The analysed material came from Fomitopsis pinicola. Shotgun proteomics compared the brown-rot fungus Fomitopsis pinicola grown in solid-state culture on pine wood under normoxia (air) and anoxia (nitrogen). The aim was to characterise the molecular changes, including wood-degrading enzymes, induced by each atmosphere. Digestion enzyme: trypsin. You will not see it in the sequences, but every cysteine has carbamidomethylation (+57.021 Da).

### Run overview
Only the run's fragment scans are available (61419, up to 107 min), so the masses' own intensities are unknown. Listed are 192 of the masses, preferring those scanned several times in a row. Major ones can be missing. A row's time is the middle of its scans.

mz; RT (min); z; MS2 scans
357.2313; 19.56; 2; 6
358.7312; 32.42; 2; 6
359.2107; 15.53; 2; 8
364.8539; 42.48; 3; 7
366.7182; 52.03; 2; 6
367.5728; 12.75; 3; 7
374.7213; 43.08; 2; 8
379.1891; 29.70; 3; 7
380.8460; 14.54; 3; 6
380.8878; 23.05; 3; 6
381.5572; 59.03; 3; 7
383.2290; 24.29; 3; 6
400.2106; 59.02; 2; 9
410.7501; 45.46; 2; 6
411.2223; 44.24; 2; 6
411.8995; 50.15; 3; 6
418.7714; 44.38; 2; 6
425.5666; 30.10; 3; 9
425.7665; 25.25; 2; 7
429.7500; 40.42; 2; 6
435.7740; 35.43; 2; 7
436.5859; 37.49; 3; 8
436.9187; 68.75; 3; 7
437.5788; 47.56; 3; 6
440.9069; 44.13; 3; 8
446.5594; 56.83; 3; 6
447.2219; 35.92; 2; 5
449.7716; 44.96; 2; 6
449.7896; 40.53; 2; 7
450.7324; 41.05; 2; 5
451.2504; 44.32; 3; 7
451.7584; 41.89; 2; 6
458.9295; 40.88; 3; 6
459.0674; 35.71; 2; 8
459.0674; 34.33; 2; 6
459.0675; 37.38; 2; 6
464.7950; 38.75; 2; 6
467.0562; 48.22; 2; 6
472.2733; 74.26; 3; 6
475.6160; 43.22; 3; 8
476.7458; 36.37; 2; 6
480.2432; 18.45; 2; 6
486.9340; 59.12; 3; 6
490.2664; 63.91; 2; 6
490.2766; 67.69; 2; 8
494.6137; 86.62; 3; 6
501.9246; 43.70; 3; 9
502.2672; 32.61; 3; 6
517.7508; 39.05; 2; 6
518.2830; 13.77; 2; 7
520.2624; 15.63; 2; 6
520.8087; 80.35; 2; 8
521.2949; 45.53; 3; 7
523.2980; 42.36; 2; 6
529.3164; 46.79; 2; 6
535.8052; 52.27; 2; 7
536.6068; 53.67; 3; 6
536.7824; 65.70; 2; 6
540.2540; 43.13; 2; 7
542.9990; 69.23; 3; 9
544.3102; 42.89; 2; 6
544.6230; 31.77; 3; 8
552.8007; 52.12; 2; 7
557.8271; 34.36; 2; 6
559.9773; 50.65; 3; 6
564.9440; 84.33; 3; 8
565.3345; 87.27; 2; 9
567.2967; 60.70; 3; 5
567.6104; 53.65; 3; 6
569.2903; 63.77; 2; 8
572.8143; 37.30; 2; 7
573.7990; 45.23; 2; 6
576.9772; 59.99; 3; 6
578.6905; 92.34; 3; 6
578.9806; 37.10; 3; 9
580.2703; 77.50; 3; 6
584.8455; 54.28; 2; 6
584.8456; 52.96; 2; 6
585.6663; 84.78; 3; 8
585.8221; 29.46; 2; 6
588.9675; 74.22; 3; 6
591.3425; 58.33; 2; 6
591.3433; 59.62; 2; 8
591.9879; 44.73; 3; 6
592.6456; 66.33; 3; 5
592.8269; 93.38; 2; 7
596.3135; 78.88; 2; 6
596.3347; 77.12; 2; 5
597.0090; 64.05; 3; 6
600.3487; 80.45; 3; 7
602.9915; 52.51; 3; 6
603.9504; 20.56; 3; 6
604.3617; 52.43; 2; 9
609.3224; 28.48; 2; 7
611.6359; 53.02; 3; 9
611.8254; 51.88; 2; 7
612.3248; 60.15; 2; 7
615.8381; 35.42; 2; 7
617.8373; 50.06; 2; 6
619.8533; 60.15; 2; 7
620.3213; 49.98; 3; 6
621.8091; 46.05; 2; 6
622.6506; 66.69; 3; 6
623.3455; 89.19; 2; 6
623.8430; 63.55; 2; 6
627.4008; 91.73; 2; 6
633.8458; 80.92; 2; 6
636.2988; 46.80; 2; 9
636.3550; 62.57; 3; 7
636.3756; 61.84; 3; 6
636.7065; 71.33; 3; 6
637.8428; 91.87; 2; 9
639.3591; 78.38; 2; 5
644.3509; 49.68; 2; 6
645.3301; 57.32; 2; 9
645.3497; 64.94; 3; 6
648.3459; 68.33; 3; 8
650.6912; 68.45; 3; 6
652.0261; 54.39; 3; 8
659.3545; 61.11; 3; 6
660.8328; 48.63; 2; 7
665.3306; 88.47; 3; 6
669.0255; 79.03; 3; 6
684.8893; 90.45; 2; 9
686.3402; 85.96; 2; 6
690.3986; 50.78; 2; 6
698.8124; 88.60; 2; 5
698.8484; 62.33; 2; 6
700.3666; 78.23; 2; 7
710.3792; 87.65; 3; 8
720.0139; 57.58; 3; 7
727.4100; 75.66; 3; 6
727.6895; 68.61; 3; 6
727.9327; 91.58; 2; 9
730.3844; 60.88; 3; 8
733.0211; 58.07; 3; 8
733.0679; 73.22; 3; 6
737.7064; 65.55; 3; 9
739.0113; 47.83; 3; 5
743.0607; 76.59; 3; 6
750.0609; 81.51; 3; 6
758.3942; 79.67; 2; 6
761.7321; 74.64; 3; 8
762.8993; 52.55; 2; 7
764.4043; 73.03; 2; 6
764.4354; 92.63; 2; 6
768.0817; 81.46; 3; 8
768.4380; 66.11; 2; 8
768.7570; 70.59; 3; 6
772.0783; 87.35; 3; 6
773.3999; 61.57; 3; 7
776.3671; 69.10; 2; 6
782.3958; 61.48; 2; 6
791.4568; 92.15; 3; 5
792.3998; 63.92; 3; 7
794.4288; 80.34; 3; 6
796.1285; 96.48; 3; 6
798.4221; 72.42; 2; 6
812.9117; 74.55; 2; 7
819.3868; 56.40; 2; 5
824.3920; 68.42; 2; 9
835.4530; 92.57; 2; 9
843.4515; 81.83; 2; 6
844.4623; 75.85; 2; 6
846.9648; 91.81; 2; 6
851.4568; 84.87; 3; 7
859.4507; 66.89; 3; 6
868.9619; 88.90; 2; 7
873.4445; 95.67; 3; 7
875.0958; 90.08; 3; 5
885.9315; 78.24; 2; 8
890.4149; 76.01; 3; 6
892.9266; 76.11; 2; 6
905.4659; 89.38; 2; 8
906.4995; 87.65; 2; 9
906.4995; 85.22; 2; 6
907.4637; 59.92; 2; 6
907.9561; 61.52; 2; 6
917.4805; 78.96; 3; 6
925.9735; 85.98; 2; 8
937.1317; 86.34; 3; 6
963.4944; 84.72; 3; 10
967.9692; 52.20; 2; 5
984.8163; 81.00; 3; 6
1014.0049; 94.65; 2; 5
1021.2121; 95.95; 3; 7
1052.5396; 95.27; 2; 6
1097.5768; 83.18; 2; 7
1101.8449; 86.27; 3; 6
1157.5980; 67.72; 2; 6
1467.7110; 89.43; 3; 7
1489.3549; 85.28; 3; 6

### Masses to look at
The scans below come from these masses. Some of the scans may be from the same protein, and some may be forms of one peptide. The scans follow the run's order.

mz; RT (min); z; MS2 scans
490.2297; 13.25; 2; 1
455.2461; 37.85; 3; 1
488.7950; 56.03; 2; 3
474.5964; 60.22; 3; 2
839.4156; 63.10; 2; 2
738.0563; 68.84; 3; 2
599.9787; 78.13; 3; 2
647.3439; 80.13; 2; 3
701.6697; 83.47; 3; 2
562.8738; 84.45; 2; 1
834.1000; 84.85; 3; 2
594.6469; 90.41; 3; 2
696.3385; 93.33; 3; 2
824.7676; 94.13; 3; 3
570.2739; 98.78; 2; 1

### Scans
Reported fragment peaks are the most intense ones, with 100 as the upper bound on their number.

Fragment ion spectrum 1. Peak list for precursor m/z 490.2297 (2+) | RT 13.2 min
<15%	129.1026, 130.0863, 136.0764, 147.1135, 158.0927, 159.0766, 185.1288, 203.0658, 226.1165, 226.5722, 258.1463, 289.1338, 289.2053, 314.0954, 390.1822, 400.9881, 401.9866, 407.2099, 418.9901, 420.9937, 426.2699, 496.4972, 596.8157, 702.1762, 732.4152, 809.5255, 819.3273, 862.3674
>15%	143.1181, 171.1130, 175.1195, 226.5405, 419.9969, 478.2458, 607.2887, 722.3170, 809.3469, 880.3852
Peak labels:
| m/z | ion |
|---|---|
| 175.1195 | y(1) +R |
| 407.2099 | y(3) +TM |
| 478.2458 | y(4) +A |
| 607.2887 | y(5) +E |
| 722.3170 | y(6) +D |
| 809.3469 | y(7) +S |
| 880.3852 | y(8) +A |
| 171.1130 | b(2) +VA |
| 258.1463 | b(3) +S |
| 158.0927 | y(1)-NH3 |
| 289.1338 | y(2)-NH3 |
| 390.1822 | y(3)-NH3 |
| 862.3674 | y(8)-H2O |
| 143.1181 | a(2) |
| 159.0766 | int AS |
| 203.0658 | int SD |
Proposed sequence: VASDEATMR
Estimated probability: 99%
Could also be: -

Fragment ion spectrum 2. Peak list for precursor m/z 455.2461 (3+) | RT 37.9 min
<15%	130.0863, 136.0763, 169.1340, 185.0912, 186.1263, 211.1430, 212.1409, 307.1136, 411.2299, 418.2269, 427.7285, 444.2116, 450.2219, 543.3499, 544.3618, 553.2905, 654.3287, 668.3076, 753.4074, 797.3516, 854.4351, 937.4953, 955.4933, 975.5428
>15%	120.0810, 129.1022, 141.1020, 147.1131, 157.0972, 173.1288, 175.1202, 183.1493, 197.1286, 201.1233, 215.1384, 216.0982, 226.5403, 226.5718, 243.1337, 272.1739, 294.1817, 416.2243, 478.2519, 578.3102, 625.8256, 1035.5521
Peak labels:
| m/z | ion |
|---|---|
| 147.1131 | y(1) +K |
| 294.1817 | y(2) +F |
| 411.2299 | y(6)²⁺ |
| 1035.5521 | y(8) +VD |
| 625.8256 | y(10)²⁺ +SQ |
| 201.1233 | b(2) +IS |
| 129.1022 | y(1)-H2O |
| 130.0863 | y(1)-NH3 |
| 173.1288 | a(2) |
| 120.0810 | imm(F) |
Proposed sequence: ISQVDEREIFK
Estimated probability: 98%
Could also be: -

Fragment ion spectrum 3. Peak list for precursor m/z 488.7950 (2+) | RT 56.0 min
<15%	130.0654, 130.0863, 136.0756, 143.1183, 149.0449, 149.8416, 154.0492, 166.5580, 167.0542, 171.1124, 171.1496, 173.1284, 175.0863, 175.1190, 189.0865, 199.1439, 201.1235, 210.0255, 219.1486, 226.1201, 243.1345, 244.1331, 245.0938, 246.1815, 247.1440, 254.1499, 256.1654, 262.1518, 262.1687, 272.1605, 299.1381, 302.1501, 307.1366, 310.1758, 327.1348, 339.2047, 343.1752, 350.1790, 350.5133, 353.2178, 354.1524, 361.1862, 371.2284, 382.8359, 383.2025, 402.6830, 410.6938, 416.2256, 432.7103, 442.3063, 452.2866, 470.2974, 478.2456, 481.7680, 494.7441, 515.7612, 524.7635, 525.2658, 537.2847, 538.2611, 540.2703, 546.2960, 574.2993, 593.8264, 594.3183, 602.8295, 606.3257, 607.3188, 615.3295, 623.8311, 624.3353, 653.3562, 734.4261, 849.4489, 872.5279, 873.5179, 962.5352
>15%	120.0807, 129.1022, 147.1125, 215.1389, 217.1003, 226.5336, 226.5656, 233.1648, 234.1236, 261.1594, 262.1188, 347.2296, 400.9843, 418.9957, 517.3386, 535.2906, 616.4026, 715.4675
Peak labels:
| m/z | ion |
|---|---|
| 147.1125 | y(1) +K |
| 246.1815 | y(2) +V |
| 347.2296 | y(3) +T |
| 517.3386 | y(5) +GI |
| 616.4026 | y(6) +V |
| 715.4675 | y(7) +V |
| 262.1188 | b(2) +NF |
| 361.1862 | b(3) +V |
| 129.1022 | y(1)-H2O |
| 130.0863 | y(1)-NH3 |
| 442.3063 | y(4)-H2O |
| 245.0938 | b(2)-NH3 |
| 343.1752 | b(3)-H2O |
| 234.1236 | a(2) |
| 254.1499 | int GIT-H2O |
| 256.1654 | int VVG |
| 272.1605 | int GIT |
| 371.2284 | int VGIT |
| 120.0807 | imm(F) |
Proposed sequence: NFVVGITVK
Estimated probability: 99%
Could also be: -
Likely also present: IFLELDKAPQYK, 3+, precursor 488.94. Ions: b(2) 261.1594, y(2) 310.1758, y(4) 535.2906, y(5) 606.3257, y(7) 849.4489, y(8) 962.5352

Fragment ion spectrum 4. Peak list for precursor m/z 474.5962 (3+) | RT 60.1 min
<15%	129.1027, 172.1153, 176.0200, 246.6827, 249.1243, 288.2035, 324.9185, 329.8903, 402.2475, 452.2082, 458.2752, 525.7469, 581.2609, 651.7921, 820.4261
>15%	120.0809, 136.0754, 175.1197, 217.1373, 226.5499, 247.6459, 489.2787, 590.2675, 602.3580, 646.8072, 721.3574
Peak labels:
| m/z | ion |
|---|---|
| 175.1197 | y(1) +R |
| 288.2035 | y(2) +L |
| 402.2475 | y(3) +N |
| 489.2787 | y(4) +S |
| 602.3580 | y(5) +L |
| 721.3574 | b(6) |
| 820.4261 | b(7) +V |
| 136.0754 | imm(Y) |
Proposed sequence: KNIYSDVLSNLR
Estimated probability: 99%
Could also be: -

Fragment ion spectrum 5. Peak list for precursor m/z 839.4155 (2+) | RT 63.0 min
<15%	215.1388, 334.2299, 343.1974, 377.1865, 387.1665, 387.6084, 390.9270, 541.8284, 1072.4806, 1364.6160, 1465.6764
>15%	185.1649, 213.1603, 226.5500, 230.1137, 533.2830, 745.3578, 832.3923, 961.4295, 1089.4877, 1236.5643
Peak labels:
| m/z | ion |
|---|---|
| 533.2830 | y(4) |
| 745.3578 | y(6) +PD |
| 832.3923 | y(7) +S |
| 961.4295 | y(8) +E |
| 1089.4877 | y(9) +Q |
| 1236.5643 | y(10) +F |
| 1364.6160 | y(11) +Q |
| 1465.6764 | y(12) +T |
| 213.1603 | b(2) +VL |
| 1072.4806 | y(9)-NH3 |
| 185.1649 | a(2) |
| 215.1388 | int LT |
| 230.1137 | int TQ |
| 343.1974 | int LTQ |
Proposed sequence: VLTQFQESPDAWTR
Estimated probability: 99%
Could also be: -

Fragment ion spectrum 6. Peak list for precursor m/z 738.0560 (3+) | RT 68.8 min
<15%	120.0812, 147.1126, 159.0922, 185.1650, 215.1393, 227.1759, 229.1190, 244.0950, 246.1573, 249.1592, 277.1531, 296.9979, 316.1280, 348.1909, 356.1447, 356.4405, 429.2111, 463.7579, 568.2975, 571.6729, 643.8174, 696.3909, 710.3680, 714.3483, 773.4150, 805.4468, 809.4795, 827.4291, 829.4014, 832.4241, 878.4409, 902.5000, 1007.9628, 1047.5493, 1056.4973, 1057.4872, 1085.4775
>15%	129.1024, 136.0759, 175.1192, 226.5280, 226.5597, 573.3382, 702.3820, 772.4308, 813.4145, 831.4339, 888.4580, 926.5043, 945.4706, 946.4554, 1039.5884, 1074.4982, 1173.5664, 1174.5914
Peak labels:
| m/z | ion |
|---|---|
| 175.1192 | y(1) +R |
| 573.3382 | y(5) |
| 702.3820 | y(6) +E |
| 831.4339 | y(7) +E |
| 945.4706 | y(8) +N |
| 1074.4982 | y(9) +E |
| 1173.5664 | y(10) +V |
| 714.3483 | b(6) |
| 813.4145 | b(7) +V |
| 926.5043 | b(8) +L |
| 463.7579 | b(8)²⁺ |
| 1039.5884 | b(9) +I |
| 1056.4973 | y(9)-H2O |
| 1057.4872 | y(9)-NH3 |
| 356.1447 | int PEE |
| 568.2975 | int PEEVL |
Proposed sequence: MVKPEEVLIVENEEGEIVR
Estimated probability: 99%
Could also be: -

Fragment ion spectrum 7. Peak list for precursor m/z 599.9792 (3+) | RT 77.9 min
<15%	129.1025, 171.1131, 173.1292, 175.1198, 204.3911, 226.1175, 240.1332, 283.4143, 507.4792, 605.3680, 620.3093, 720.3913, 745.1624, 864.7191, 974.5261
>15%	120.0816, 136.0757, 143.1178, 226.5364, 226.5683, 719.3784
Peak labels:
| m/z | ion |
|---|---|
| 175.1198 | y(1) +R |
| 620.3093 | y(5) |
| 719.3784 | y(6) +V |
| 171.1131 | b(2) +AV |
| 143.1178 | a(2) |
| 136.0757 | imm(Y) |
Proposed sequence: AVVASDIM[Oxidation]YIVGQYPR
Estimated probability: 90%
Could also be: -

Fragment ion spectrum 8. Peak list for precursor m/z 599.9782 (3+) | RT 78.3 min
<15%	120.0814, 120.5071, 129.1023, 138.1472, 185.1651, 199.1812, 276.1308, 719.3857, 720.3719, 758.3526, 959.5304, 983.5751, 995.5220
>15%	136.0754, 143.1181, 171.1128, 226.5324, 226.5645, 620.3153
The same precursor as scan 7 and at about the same time. The peaks in common include that scan's b(2), y(5) and y(6).
Peak labels:
| m/z | ion |
|---|---|
| 620.3153 | y(5) |
| 719.3857 | y(6) +V |
| 995.5220 | y(8) +YI |
| 171.1128 | b(2) +AV |
| 143.1181 | a(2) |
| 136.0754 | imm(Y) |
Proposed sequence: AVVASDIM[Oxidation]YIVGQYPR
Estimated probability: 90%
Could also be: -

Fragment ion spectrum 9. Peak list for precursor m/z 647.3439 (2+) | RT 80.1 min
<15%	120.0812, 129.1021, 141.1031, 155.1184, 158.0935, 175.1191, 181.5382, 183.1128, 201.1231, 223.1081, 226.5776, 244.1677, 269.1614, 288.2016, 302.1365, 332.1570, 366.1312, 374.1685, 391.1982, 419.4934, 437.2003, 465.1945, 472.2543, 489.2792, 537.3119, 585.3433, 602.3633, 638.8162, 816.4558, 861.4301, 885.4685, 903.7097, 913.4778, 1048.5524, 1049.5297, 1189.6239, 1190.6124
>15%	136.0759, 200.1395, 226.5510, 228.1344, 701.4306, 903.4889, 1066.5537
Relative to scan 4, the neutral mass is about 128.09 Da lighter. The peaks in common include scan 4's y(1), y(2), y(4) and y(5).
Peak labels:
| m/z | ion |
|---|---|
| 175.1191 | y(1) +R |
| 288.2016 | y(2) +L |
| 489.2792 | y(4) +SN |
| 602.3633 | y(5) +L |
| 701.4306 | y(6) +V |
| 816.4558 | y(7) +D |
| 903.4889 | y(8) +S |
| 1066.5537 | y(9) +Y |
| 228.1344 | b(2) +NI |
| 391.1982 | b(3) +Y |
| 158.0935 | y(1)-NH3 |
| 472.2543 | y(4)-NH3 |
| 1048.5524 | y(9)-H2O |
| 1049.5297 | y(9)-NH3 |
| 374.1685 | b(3)-NH3 |
| 200.1395 | a(2) |
| 183.1128 | int LS-H2O |
| 201.1231 | int LS |
| 302.1365 | int SDV |
| 366.1312 | int YSD |
| 136.0759 | imm(Y) |
Proposed sequence: NIYSDVLSNLR
Estimated probability: 99%
Could also be: -

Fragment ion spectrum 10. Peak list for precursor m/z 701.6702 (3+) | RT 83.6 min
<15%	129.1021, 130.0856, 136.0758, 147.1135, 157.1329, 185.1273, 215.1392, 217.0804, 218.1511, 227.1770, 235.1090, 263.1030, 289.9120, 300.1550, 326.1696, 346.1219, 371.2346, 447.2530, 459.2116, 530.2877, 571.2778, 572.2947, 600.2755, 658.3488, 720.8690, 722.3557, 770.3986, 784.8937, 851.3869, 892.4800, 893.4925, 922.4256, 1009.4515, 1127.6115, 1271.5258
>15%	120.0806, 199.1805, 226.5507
Peak labels:
| m/z | ion |
|---|---|
| 147.1135 | y(1) +K |
| 218.1511 | y(2) +A |
| 447.2530 | y(4) +TQ |
| 722.3557 | y(6) +QM[Oxidation] |
| 851.3869 | y(7) +E |
| 922.4256 | y(8) +A |
| 1009.4515 | y(9) +S |
| 227.1770 | b(2) +LL |
| 572.2947 | b(5) +SEE |
| 129.1021 | y(1)-H2O |
| 130.0856 | y(1)-NH3 |
| 199.1805 | a(2) |
| 459.2116 | int LSEE |
| 120.0806 | imm(F) |
Proposed sequence: LLSEEIFDFSAEQM[Oxidation]TQAK
Estimated probability: 99%
Could also be: -

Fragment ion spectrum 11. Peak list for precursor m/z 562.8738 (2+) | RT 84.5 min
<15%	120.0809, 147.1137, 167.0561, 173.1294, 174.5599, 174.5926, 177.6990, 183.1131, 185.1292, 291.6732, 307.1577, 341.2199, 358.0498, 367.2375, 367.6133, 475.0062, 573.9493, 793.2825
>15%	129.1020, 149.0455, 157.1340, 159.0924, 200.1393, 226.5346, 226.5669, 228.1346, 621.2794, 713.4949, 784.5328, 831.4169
Peak labels:
| m/z | ion |
|---|---|
| 147.1137 | y(1) +K |
| 713.4949 | y(6) |
| 784.5328 | y(7) +A |
| 228.1346 | b(2) +LN |
| 341.2199 | b(3) +L |
| 129.1020 | y(1)-H2O |
| 200.1393 | a(2) |
Proposed sequence: LNLALVQILK
Estimated probability: 90%
Could also be: -

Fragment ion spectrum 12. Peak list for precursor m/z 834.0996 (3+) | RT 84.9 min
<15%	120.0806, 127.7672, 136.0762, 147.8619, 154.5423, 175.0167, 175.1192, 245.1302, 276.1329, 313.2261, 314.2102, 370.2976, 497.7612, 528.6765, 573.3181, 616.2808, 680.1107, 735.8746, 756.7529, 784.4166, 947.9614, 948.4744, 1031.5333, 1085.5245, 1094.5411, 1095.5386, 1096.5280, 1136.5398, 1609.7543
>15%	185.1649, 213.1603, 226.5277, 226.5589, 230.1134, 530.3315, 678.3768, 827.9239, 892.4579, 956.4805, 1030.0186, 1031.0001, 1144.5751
Peak labels:
| m/z | ion |
|---|---|
| 175.1192 | y(1) +R |
| 530.3315 | y(4) +ILE |
| 678.3768 | y(11)²⁺ |
| 784.4166 | y(13)²⁺ +PD |
| 827.9239 | y(14)²⁺ +S |
| 892.4579 | y(15)²⁺ +E |
| 956.4805 | y(16)²⁺ +Q |
| 1030.0186 | y(17)²⁺ +F |
| 1144.5751 | y(19)²⁺ +TQ |
| 213.1603 | b(2) +VL |
| 314.2102 | b(3) +T |
| 947.9614 | y(16)-NH3²⁺ |
| 1085.5245 | y(18)-NH3²⁺ |
| 185.1649 | a(2) |
| 230.1134 | int TQ |
| 276.1329 | int QF |
| 120.0806 | imm(F) |
Proposed sequence: VLTQFQESPDAWTRVPDILER
Estimated probability: 99%
Could also be: -

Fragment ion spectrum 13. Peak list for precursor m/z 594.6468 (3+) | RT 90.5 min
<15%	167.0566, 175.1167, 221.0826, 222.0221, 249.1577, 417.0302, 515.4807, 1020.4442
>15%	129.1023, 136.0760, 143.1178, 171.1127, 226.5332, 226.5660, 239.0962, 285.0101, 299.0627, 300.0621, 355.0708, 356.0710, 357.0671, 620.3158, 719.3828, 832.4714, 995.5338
Compared with scan 8, the neutral mass is about 15.99 Da lighter. Shared peaks include that scan's b(2), y(5), y(6) and y(8).
Peak labels:
| m/z | ion |
|---|---|
| 175.1167 | y(1) +R |
| 620.3158 | y(5) |
| 719.3828 | y(6) +V |
| 832.4714 | y(7) +I |
| 995.5338 | y(8) +Y |
| 171.1127 | b(2) +AV |
| 143.1178 | a(2) |
| 136.0760 | imm(Y) |
Proposed sequence: AVVASDIMYIVGQYPR
Estimated probability: 90%
Could also be: -

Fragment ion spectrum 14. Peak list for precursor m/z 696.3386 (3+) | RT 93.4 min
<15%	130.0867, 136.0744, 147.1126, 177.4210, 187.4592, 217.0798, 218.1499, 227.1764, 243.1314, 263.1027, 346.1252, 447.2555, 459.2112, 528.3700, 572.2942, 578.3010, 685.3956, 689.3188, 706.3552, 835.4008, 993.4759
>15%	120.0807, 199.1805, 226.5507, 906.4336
Against scan 10, this peptide measures about 15.99 Da lighter. The peaks in common include scan 10's b(2), b(5), y(1), y(2) and y(4). Shifted by that mass: scan 10's y(6) to 706.3552, y(7) to 835.4008, y(8) to 906.4336, y(9) to 993.4759.
Peak labels:
| m/z | ion |
|---|---|
| 147.1126 | y(1) +K |
| 218.1499 | y(2) +A |
| 447.2555 | y(4) +TQ |
| 578.3010 | y(5) +M |
| 706.3552 | y(6) +Q |
| 835.4008 | y(7) +E |
| 906.4336 | y(8) +A |
| 993.4759 | y(9) +S |
| 227.1764 | b(2) +LL |
| 572.2942 | b(5) +SEE |
| 130.0867 | y(1)-NH3 |
| 689.3188 | y(6)-NH3 |
| 199.1805 | a(2) |
| 263.1027 | int FD |
| 346.1252 | int SEE |
| 459.2112 | int LSEE |
| 120.0807 | imm(F) |
Proposed sequence: LLSEEIFDFSAEQMTQAK
Estimated probability: 99%
Could also be: -

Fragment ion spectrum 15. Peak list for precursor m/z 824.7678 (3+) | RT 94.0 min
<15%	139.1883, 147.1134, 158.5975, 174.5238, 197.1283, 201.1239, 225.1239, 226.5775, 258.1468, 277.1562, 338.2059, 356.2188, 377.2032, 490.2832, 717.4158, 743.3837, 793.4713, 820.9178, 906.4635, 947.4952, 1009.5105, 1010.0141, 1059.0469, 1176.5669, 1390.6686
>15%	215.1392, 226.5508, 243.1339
Peak labels:
| m/z | ion |
|---|---|
| 147.1134 | y(1) +K |
| 377.2032 | y(3) +TE |
| 490.2832 | y(4) +L |
| 717.4158 | y(6) +NI |
| 947.4952 | y(8) +TE |
| 1176.5669 | y(10) +ND |
| 1390.6686 | y(12) +DV |
| 820.9178 | y(14)²⁺ +HL |
| 1009.5105 | y(17)²⁺ +YLT |
| 1059.0469 | y(18)²⁺ +V |
| 243.1339 | b(2) +EL |
| 356.2188 | b(3) +L |
| 258.1468 | y(2)-H2O |
| 743.3837 | y(13)-H2O²⁺ |
| 225.1239 | b(2)-H2O |
| 338.2059 | b(3)-H2O |
| 215.1392 | a(2) |
| 277.1562 | int YL |
| 1010.0141 | y(17)²⁺ isotope |
Proposed sequence: ELLVYLTHLDVNDTENILTEK
Estimated probability: 99%
Could also be: -

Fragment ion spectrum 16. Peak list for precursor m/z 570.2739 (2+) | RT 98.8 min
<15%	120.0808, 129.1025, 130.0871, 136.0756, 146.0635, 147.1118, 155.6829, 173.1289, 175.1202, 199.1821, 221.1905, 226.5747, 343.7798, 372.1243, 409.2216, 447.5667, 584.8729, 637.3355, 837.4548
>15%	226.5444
Peak labels:
| m/z | ion |
|---|---|
| 175.1202 | y(1) +R |
| 409.2216 | y(3) +FS |
| 637.3355 | y(5) +LD |
| 837.4548 | y(7) +SI |
| 372.1243 | b(3)-H2O |
| 146.0635 | a(1) |
| 120.0808 | imm(F) |
Proposed sequence: [Acetyl]-MESILDFSR
Estimated probability: 99%
Could also be: -

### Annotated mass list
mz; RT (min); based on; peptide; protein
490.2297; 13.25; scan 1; VASDEATMR; Importin N-terminal domain-containing protein (S8ELB4)
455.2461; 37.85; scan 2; ISQVDEREIFK; Importin N-terminal domain-containing protein (S8ELB4)
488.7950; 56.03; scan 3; NFVVGITVK; Importin N-terminal domain-containing protein (S8ELB4)
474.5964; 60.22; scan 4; KNIYSDVLSNLR; Importin N-terminal domain-containing protein (S8ELB4)
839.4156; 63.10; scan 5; VLTQFQESPDAWTR; Importin N-terminal domain-containing protein (S8ELB4)
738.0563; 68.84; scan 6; MVKPEEVLIVENEEGEIVR; Importin N-terminal domain-containing protein (S8ELB4)
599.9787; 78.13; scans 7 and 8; AVVASDIM[Oxidation]YIVGQYPR; Importin N-terminal domain-containing protein (S8ELB4)
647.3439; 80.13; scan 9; NIYSDVLSNLR; Importin N-terminal domain-containing protein (S8ELB4)
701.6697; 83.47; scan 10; LLSEEIFDFSAEQM[Oxidation]TQAK; Importin N-terminal domain-containing protein (S8ELB4)
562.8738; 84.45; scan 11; LNLALVQILK; Importin N-terminal domain-containing protein (S8ELB4)
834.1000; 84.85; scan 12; VLTQFQESPDAWTRVPDILER; Importin N-terminal domain-containing protein (S8ELB4)
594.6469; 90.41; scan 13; AVVASDIMYIVGQYPR; Importin N-terminal domain-containing protein (S8ELB4)
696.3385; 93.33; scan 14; LLSEEIFDFSAEQMTQAK; Importin N-terminal domain-containing protein (S8ELB4)
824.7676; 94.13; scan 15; ELLVYLTHLDVNDTENILTEK; Importin N-terminal domain-containing protein (S8ELB4)
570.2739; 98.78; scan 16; [Acetyl]-MESILDFSR; Importin N-terminal domain-containing protein (S8ELB4)

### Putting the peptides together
- Scans 1, 2, 3, 4, 5, 6, 7, 8, 9, 10, 11, 12, 13, 14, 15 and 16: 13 peptides of Importin N-terminal domain-containing protein (FOMPIDRAFT_1012966, S8ELB4, Fomitopsis schrenkii). These scans cover residues 1-9, 37-57, 92-109, 118-127, 161-178, 345-355, 402-413, 420-438, 455-475 and 540-555 of its 1068 residues.